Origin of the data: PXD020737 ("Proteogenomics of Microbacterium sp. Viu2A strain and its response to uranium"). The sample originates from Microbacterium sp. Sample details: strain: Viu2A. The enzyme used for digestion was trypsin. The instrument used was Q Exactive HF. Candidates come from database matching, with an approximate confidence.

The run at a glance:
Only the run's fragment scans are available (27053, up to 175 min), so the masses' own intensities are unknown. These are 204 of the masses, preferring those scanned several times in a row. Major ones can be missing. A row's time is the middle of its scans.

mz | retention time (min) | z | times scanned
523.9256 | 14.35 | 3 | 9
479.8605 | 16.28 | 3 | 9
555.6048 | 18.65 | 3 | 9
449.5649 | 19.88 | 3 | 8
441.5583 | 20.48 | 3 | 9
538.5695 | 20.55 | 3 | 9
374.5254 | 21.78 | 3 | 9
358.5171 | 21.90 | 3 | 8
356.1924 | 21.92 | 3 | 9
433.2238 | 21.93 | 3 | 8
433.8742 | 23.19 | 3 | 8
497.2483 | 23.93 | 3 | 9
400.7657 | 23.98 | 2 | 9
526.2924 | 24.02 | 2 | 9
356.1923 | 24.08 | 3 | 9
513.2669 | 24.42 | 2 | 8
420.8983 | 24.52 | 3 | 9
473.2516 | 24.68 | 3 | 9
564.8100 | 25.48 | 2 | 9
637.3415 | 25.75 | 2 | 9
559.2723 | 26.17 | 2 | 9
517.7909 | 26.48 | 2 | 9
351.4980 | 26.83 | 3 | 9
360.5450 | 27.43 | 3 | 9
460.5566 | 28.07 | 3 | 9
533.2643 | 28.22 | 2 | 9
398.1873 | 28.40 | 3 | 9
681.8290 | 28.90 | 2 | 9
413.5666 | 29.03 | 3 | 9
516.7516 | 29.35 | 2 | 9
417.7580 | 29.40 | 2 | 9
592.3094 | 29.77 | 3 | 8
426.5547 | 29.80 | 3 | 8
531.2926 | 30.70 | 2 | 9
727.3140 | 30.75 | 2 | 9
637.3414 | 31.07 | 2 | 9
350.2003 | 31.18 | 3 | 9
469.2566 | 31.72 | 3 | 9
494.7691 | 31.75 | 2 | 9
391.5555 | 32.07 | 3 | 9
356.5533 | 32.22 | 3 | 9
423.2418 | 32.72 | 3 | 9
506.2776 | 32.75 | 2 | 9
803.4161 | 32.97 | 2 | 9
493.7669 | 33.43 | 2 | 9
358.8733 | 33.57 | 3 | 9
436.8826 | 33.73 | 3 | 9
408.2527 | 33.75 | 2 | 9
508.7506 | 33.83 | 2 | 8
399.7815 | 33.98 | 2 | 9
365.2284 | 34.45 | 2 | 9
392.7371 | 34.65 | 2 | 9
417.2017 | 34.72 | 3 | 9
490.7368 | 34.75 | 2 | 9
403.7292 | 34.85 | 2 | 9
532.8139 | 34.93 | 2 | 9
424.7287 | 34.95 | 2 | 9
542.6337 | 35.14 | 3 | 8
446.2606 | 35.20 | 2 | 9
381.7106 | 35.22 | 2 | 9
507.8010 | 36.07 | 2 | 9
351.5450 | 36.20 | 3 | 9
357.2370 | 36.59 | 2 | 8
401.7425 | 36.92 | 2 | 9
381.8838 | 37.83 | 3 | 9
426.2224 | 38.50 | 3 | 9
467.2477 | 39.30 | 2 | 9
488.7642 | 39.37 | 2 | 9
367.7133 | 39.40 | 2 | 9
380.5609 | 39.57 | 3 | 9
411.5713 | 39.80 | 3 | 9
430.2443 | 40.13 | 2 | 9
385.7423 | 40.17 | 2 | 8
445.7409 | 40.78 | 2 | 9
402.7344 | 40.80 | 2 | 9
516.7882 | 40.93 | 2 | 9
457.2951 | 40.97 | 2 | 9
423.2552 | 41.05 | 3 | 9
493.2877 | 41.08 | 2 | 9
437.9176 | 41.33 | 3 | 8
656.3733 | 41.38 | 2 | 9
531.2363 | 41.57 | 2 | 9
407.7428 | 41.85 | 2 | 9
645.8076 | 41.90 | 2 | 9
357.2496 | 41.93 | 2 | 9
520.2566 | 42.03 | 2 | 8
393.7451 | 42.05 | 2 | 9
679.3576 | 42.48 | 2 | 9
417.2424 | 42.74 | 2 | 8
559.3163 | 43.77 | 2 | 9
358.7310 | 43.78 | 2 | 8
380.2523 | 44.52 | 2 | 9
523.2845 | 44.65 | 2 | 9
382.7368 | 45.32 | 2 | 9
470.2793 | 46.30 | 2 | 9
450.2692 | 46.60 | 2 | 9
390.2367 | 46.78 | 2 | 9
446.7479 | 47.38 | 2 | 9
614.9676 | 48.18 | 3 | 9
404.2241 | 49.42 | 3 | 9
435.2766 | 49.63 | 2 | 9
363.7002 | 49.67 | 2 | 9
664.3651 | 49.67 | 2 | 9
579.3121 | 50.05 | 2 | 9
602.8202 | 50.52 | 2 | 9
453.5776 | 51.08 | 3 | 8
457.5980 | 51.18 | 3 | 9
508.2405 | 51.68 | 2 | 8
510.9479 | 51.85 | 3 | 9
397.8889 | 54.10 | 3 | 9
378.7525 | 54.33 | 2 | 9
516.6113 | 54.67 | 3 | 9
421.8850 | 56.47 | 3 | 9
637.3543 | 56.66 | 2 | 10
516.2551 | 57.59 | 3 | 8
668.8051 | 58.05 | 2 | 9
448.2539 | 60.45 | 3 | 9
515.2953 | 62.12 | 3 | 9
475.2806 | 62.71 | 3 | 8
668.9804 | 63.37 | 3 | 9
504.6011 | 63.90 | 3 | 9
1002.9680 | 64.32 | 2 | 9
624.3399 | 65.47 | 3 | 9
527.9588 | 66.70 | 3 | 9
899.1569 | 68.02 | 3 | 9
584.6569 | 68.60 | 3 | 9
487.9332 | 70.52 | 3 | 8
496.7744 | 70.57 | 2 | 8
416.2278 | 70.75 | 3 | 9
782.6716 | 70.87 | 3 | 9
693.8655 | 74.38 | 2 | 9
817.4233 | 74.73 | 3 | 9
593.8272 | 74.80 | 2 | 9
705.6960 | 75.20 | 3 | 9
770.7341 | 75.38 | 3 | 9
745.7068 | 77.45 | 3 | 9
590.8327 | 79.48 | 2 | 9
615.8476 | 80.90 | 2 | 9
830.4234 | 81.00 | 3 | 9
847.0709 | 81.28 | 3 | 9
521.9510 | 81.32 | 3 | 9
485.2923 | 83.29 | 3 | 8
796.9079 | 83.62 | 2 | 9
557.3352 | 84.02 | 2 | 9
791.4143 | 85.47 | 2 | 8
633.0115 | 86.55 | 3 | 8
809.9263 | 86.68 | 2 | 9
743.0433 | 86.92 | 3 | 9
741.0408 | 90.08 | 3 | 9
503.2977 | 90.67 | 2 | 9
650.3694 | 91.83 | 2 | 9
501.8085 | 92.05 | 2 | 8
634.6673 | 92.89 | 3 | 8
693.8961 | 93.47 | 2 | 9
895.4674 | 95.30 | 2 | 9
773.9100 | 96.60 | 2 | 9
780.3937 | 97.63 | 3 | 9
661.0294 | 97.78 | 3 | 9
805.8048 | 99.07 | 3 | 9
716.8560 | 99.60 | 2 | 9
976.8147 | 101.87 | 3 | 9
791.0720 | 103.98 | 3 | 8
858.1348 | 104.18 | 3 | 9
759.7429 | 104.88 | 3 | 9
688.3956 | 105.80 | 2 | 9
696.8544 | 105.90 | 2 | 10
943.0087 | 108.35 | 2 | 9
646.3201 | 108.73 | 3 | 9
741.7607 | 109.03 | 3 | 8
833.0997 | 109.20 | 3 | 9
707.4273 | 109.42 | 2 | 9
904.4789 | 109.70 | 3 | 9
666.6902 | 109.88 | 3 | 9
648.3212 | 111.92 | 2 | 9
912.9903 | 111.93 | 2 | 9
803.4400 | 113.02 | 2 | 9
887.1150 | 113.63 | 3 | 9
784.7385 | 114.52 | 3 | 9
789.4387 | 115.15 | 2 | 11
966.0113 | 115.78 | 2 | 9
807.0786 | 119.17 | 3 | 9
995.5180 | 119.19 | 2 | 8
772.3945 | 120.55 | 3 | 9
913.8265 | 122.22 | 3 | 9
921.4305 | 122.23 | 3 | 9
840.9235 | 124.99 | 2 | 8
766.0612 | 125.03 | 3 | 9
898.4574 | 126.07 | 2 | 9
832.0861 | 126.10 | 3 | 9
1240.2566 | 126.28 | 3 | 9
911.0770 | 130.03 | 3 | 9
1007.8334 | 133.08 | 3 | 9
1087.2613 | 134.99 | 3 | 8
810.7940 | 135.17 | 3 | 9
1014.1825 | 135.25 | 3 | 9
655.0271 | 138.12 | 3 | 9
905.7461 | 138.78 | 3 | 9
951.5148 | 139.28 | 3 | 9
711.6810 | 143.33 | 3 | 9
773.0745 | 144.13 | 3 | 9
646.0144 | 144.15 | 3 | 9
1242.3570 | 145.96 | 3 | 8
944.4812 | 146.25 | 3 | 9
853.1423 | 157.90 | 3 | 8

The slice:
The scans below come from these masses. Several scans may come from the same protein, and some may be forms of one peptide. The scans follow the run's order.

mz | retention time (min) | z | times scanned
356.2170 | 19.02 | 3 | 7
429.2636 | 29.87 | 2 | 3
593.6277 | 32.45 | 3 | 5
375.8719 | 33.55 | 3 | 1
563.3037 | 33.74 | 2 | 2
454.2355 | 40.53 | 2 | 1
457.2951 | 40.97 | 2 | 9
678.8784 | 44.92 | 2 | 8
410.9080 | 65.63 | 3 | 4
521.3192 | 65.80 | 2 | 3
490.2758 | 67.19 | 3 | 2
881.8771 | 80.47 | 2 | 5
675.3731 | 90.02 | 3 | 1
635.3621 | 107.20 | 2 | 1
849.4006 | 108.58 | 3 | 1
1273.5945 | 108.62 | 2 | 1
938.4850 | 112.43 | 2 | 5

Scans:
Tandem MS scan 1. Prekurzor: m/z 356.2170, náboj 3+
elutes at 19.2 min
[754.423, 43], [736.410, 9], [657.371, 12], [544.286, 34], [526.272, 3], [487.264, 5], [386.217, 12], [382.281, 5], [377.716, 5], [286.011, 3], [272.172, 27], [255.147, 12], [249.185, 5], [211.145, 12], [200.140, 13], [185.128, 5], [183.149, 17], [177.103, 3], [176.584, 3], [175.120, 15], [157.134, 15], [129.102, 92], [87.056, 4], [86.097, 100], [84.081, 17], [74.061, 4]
Best candidate: LAKPLGTNPR
Match probability: 99%
From: Arginine--tRNA ligase (argS, A0AAD3X4N5, Microbacterium maritypicum)
Explained peaks: 74.061 (imm. T) | 84.081 (imm. K-NH3) | 86.097 (imm. L/I) | 87.056 (imm. N) | 157.134 (a2) | 175.120 (y1) | 183.149 (PL-CO internal) | 185.128 (b2) | 200.140 (AK internal) | 211.145 (PL internal) | 255.147 (y2-NH3) | 272.172 (y2) | 377.716 (y7^2) | 386.217 (y3) | 487.264 (y4) | 526.272 (y5-H2O) | 544.286 (y5) | 657.371 (y6) | 736.410 (y7-H2O) | 754.423 (y7)

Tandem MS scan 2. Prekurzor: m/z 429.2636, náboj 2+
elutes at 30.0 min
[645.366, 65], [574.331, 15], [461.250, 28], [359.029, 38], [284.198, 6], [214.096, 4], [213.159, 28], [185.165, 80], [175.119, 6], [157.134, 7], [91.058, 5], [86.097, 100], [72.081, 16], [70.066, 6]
Best candidate: IVAITQGR
Match probability: 99%
From: Coenzyme F420-0:L-glutamate ligase (NMQ05_08385, A0ACD4BAV2, Microbacterium maritypicum)
Explained peaks: 72.081 (imm. V) | 86.097 (imm. L/I) | 175.119 (y1) | 185.165 (a2) | 213.159 (b2) | 284.198 (b3) | 461.250 (y4) | 574.331 (y5) | 645.366 (y6)

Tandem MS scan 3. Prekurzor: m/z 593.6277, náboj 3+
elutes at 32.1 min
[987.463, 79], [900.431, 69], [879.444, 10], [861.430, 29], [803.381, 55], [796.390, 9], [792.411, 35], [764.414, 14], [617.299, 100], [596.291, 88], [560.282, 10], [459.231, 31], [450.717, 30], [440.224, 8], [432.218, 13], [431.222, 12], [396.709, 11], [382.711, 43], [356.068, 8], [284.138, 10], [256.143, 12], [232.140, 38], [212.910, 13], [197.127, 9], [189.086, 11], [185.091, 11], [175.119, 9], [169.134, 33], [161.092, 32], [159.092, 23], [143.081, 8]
Best candidate: TSGGRHPVSPWGQAEGR
Match probability: 99%
From: 50S ribosomal protein L2 (rplB, A0ACD4B3S3, Microbacterium maritypicum)
Explained peaks: 159.092 (imm. W) | 161.092 (a2) | 169.134 (PV-CO internal) | 175.119 (y1) | 185.091 (SP internal) | 189.086 (b2) | 197.127 (PV internal) | 232.140 (y2) | 256.143 (PW-CO internal) | 284.138 (PW internal) | 396.709 (b8^2) | 431.222 (b9-H2O^2) | 432.218 (y4) | 440.224 (b9^2) | 450.717 (y8^2) | 459.231 (b5) | 560.282 (y5) | 596.291 (b6) | 617.299 (y6) | 764.414 (a8) | 792.411 (b8) | 803.381 (y7) | 861.430 (b9-H2O) | 879.444 (b9) | 900.431 (y8) | 987.463 (y9)

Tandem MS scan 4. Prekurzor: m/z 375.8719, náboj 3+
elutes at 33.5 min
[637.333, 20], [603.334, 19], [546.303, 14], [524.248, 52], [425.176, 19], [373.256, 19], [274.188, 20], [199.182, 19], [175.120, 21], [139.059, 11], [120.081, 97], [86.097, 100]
Best candidate: DTHALSQVVR
Match probability: 90%
From: Ribonuclease J (rnj, A0A4Y4BDZ1, Microbacterium maritypicum)
Explained peaks: 86.097 (imm. L/I) | 175.120 (y1) | 274.188 (y2) | 373.256 (y3) | 425.176 (b4)

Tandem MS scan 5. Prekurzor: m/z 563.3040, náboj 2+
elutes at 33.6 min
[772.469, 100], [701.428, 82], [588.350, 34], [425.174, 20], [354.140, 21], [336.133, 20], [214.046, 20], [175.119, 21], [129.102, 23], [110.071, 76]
Best candidate: DTHALSQVVR
Match probability: 90%
From: Ribonuclease J (rnj, A0A4Y4BDZ1, Microbacterium maritypicum)
Explained peaks: 110.071 (imm. H) | 175.119 (y1) | 336.133 (b3-H2O) | 354.140 (b3) | 425.174 (b4) | 588.350 (y5) | 701.428 (y6) | 772.469 (y7)

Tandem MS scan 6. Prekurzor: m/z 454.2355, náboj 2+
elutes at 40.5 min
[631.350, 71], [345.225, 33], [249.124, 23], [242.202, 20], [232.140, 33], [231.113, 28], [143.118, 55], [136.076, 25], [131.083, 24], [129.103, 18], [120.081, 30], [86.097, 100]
Best candidate: EFGTQLGR
Match probability: 90%
From: Bifunctional copper resistance protein CopD/cytochrome c oxidase assembly protein (F6W70_00520, A0AAD3ZZ07, Microbacterium maritypicum)
Explained peaks: 86.097 (imm. L/I) | 120.081 (imm. F) | 232.140 (y2) | 249.124 (a2) | 345.225 (y3) | 631.350 (y6)

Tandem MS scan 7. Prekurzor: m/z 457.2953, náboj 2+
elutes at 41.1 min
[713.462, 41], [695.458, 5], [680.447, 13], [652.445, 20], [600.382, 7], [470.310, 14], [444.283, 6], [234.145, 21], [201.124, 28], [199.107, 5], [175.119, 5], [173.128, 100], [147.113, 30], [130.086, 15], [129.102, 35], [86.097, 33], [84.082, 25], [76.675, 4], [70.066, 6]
Best candidate: SLLRPLSK
Match probability: 99%
From: 50S ribosomal protein L2 (rplB, A0ACD4B3S3, Microbacterium maritypicum)
Explained peaks: 70.066 (imm. P) | 84.082 (imm. K-NH3) | 86.097 (imm. L/I) | 129.102 (y1-H2O) | 130.086 (y1-NH3) | 147.113 (y1) | 173.128 (a2) | 201.124 (b2) | 234.145 (y2) | 444.283 (y4) | 470.310 (b4) | 600.382 (y5) | 680.447 (b6) | 695.458 (y6-H2O) | 713.462 (y6)

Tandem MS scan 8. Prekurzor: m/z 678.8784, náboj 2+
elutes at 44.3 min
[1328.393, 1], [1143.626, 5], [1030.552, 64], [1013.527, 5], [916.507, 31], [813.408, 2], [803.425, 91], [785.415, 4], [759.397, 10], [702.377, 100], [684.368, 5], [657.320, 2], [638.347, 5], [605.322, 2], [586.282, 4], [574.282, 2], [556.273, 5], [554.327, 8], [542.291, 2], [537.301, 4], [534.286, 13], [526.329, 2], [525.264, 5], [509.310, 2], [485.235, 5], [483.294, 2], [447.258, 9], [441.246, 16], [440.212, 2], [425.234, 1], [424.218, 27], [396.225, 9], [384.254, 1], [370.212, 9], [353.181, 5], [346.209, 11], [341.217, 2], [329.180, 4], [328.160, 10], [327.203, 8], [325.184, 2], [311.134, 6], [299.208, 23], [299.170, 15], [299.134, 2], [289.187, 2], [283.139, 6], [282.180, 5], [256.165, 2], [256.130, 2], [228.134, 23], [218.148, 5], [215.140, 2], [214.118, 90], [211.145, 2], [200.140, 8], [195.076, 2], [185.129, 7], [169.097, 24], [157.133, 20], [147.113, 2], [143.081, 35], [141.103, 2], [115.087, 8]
Best candidate: AAAINITPASTGAAK
Match probability: 99%
From: Type I glyceraldehyde-3-phosphate dehydrogenase (gap, A0ACD4B9X8, Microbacterium maritypicum)
Explained peaks: 115.087 (a2) | 141.103 (PA-CO internal) | 143.081 (b2) | 147.113 (y1) | 157.133 (AI-CO internal) | 169.097 (PA internal) | 185.129 (AI internal) | 200.140 (y2-H2O) | 214.118 (b3) | 215.140 (IT internal) | 218.148 (y2) | 228.134 (IN internal) | 256.130 (PAS internal) | 256.165 (AAI internal) | 289.187 (y3) | 299.170 (AIN internal) | 299.208 (a4) | 327.203 (b4) | 329.180 (y4-NH3) | 341.217 (INI internal) | 346.209 (y4) | 424.218 (b5-NH3) | 441.246 (b5) | 447.258 (y5) | 485.235 (PASTGA internal) | 534.286 (y6) | 537.301 (b6-NH3) | 554.327 (b6) | 605.322 (y7) | 638.347 (b7-NH3) | 684.368 (y8-H2O) | 702.377 (y8) | 785.415 (y9-H2O) | 803.425 (y9) | 916.507 (y10) | 1013.527 (y11-NH3) | 1030.552 (y11) | 1143.626 (y12)

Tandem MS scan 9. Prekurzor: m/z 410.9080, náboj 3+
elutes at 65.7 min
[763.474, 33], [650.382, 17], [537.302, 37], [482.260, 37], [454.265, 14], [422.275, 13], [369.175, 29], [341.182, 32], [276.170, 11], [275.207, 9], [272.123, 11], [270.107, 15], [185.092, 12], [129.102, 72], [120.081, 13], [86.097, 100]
Best candidate: VPDGVLIDFKK
Match probability: 99%
From: Ribonuclease J (rnj, A0A4Y4BDZ1, Microbacterium maritypicum)
Explained peaks: 86.097 (imm. L/I) | 120.081 (imm. F) | 129.102 (y1-H2O) | 270.107 (PDG internal) | 272.123 (DGV internal) | 275.207 (y2) | 276.170 (FK internal) | 341.182 (a4) | 369.175 (b4) | 422.275 (y3) | 482.260 (PDGVL internal) | 537.302 (y4) | 650.382 (y5) | 763.474 (y6)

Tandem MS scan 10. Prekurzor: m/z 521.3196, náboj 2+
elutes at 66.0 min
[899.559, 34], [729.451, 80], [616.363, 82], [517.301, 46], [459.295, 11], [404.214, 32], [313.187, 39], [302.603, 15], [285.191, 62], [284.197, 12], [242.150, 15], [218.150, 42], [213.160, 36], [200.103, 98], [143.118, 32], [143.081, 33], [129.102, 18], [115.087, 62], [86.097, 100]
Best candidate: AAGLIVIADAK
Match probability: 99%
From: Orotidine-5'-phosphate decarboxylase (pyrF, A0AAJ5VE74, Microbacterium maritypicum)
Explained peaks: 86.097 (imm. L/I) | 115.087 (a2) | 129.102 (y1-H2O) | 143.081 (b2) | 200.103 (b3) | 213.160 (IV internal) | 218.150 (y2) | 242.150 (AGL internal) | 284.197 (GLI internal) | 285.191 (a4) | 313.187 (b4) | 404.214 (y4) | 517.301 (y5) | 616.363 (y6) | 729.451 (y7) | 899.559 (y9)

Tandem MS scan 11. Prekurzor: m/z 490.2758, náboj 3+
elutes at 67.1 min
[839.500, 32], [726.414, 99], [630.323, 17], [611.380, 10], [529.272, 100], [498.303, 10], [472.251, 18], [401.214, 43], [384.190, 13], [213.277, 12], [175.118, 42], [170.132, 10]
Best candidate: IRVELDLTGAPER
Match probability: 99%
From: Aminopeptidase N (pepN, A0AAD3X676, Microbacterium maritypicum)
Explained peaks: 175.118 (y1) | 384.190 (y3-NH3) | 401.214 (y3) | 472.251 (y4) | 498.303 (b4) | 529.272 (y5) | 630.323 (y6) | 726.414 (b6) | 839.500 (b7)

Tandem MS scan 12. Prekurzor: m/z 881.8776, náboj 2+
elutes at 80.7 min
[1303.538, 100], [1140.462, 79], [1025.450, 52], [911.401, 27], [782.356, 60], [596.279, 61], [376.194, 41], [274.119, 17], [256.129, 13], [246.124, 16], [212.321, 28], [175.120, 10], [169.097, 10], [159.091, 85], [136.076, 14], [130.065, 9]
Best candidate: VSSWYDNEWGYSNR
Match probability: 99%
From: Type I glyceraldehyde-3-phosphate dehydrogenase (gap, A0ACD4B9X8, Microbacterium maritypicum)
Explained peaks: 136.076 (imm. Y) | 159.091 (imm. W) | 169.097 (b2-H2O) | 175.120 (y1) | 246.124 (SW-CO internal) | 256.129 (b3-H2O) | 274.119 (SW internal) | 376.194 (y3) | 596.279 (y5) | 782.356 (y6) | 911.401 (y7) | 1025.450 (y8) | 1140.462 (y9) | 1303.538 (y10)

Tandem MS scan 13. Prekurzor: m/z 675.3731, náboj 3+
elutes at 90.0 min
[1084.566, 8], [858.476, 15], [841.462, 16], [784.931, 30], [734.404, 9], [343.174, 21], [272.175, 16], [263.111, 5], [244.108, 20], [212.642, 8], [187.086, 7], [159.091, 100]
Best candidate: VGWITLNRPEALNALNSR
Match probability: 90%
From: Probable enoyl-CoA hydratase echA8 (MLI01_22990, A0A4Y4BAR3, Microbacterium maritypicum)
Explained peaks: 159.091 (imm. W) | 244.108 (GW internal) | 343.174 (b3) | 734.404 (y13^2) | 784.931 (y14^2) | 841.462 (y15^2) | 858.476 (y8) | 1084.566 (y10)

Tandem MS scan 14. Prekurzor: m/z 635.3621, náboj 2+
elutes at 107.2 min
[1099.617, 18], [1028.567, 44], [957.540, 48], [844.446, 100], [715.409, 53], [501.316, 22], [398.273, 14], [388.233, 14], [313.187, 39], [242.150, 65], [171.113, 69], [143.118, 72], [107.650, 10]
Best candidate: GIAALEDVLAAAR
Match probability: 99%
From: Orotidine-5'-phosphate decarboxylase (pyrF, A0AAJ5VE74, Microbacterium maritypicum)
Explained peaks: 143.118 (a2) | 171.113 (b2) | 242.150 (b3) | 313.187 (b4) | 388.233 (y4) | 501.316 (y5) | 715.409 (y7) | 844.446 (y8) | 957.540 (y9) | 1028.567 (y10) | 1099.617 (y11)

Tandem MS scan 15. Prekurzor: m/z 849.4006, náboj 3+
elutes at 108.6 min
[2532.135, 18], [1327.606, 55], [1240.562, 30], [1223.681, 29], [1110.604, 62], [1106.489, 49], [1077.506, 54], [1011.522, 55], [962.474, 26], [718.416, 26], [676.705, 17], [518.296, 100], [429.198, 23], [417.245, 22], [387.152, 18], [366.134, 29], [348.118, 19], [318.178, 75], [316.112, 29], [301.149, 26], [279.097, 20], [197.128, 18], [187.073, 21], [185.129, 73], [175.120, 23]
Best candidate: YDSVGGVLDAEISYDEDSITVNGK
Match probability: 90%
From: Type I glyceraldehyde-3-phosphate dehydrogenase (gap, A0ACD4B9X8, Microbacterium maritypicum)
Explained peaks: 187.073 (DA internal) | 279.097 (b2) | 301.149 (y3-NH3) | 316.112 (DAE internal) | 318.178 (y3) | 348.118 (b3-H2O) | 366.134 (b3) | 417.245 (y4) | 429.198 (LDAE internal) | 518.296 (y5) | 718.416 (y7) | 962.474 (y9) | 1077.506 (y10) | 1106.489 (b11) | 1240.562 (y11) | 1327.606 (y12)

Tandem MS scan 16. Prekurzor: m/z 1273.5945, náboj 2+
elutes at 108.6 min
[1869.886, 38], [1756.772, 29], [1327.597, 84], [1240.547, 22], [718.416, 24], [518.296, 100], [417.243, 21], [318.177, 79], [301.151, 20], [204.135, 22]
Same neutral mass as scan 15, at another charge and at about the same time. Recurring here: scan 15's y3, y4, y5, y7, y11 and y12.
Best candidate: YDSVGGVLDAEISYDEDSITVNGK
Match probability: 90%
From: Type I glyceraldehyde-3-phosphate dehydrogenase (gap, A0ACD4B9X8, Microbacterium maritypicum)
Explained peaks: 204.135 (y2) | 301.151 (y3-NH3) | 318.177 (y3) | 417.243 (y4) | 518.296 (y5) | 718.416 (y7) | 1240.547 (y11) | 1327.597 (y12)

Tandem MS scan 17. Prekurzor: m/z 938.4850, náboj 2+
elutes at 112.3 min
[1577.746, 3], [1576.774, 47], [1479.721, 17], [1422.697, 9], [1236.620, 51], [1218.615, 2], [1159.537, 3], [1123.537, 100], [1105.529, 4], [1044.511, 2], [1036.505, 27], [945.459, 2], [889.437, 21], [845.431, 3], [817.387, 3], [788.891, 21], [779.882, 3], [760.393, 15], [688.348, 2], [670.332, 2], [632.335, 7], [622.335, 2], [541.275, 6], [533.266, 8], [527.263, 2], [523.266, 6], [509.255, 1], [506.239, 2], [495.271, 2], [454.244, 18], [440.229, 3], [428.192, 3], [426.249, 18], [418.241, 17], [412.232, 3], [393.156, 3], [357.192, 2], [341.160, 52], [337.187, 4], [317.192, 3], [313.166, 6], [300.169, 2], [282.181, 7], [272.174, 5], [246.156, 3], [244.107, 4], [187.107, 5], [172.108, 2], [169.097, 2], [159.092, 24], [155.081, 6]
Best candidate: VSIPGWISFEQVDTAAR
Match probability: 99%
From: HU family DNA-binding protein (NMQ05_17290, A0ACD4B633, Microbacterium maritypicum)
Explained peaks: 155.081 (PG internal) | 159.092 (imm. W) | 169.097 (b2-H2O) | 187.107 (b2) | 244.107 (GW internal) | 246.156 (y2) | 282.181 (b3-H2O) | 300.169 (y3-NH3) | 317.192 (y3) | 341.160 (PGW internal) | 357.192 (GWI internal) | 418.241 (y4) | 454.244 (IPGW internal) | 533.266 (y5) | 541.275 (PGWIS internal) | 622.335 (b6-H2O) | 632.335 (y6) | 688.348 (PGWISF internal) | 760.393 (y7) | 779.882 (y14-H2O^2) | 788.891 (y14^2) | 845.431 (y15^2) | 889.437 (y8) | 1036.505 (y9) | 1105.529 (y10-H2O) | 1123.537 (y10) | 1218.615 (y11-H2O) | 1236.620 (y11) | 1422.697 (y12) | 1479.721 (y13) | 1576.774 (y14)

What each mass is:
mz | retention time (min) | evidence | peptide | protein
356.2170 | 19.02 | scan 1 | LAKPLGTNPR | argS
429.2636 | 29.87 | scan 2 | IVAITQGR | Coenzyme F420-0:L-glutamate ligase (A0ACD4BAV2)
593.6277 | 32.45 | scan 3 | TSGGRHPVSPWGQAEGR | rplB
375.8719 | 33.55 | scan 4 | DTHALSQVVR | rnj
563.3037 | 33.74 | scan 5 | DTHALSQVVR | rnj
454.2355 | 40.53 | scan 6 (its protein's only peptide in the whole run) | EFGTQLGR | Bifunctional copper resistance protein CopD/cytochrome c oxidase assembly protein (A0AAD3ZZ07) (rests on one peptide)
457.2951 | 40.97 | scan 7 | SLLRPLSK | rplB
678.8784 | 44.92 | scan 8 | AAAINITPASTGAAK | gap
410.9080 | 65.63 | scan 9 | VPDGVLIDFKK | rnj
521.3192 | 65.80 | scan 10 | AAGLIVIADAK | pyrF
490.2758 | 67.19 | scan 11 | IRVELDLTGAPER | pepN
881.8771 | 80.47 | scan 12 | VSSWYDNEWGYSNR | gap
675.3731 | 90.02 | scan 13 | VGWITLNRPEALNALNSR | Probable enoyl-CoA hydratase echA8 (A0A4Y4BAR3)
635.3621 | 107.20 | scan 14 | GIAALEDVLAAAR | pyrF
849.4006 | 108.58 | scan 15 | YDSVGGVLDAEISYDEDSITVNGK | gap
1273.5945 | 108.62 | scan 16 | YDSVGGVLDAEISYDEDSITVNGK | gap
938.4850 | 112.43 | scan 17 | VSIPGWISFEQVDTAAR | HU family DNA-binding protein (A0ACD4B633)

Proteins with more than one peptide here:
- Scans 3 and 7: 2 peptides of 50S ribosomal protein L2 (rplB, A0ACD4B3S3, Microbacterium maritypicum). These scans cover residues 32-39 and 240-256 of its 279 residues.
- Scans 4, 5 and 9: 2 peptides of Ribonuclease J (rnj, A0A4Y4BDZ1, Microbacterium maritypicum). These scans cover residues 281-291 and 525-534 of its 558 residues.
- Scans 8, 12, 15 and 16: 3 peptides of Type I glyceraldehyde-3-phosphate dehydrogenase (gap, A0ACD4B9X8, Microbacterium maritypicum). These scans cover residues 48-71, 201-215 and 311-324 of its 336 residues.
- Scans 10 and 14: 2 peptides of Orotidine-5'-phosphate decarboxylase (pyrF, A0AAJ5VE74, Microbacterium maritypicum). These scans cover residues 74-97 of its 281 residues.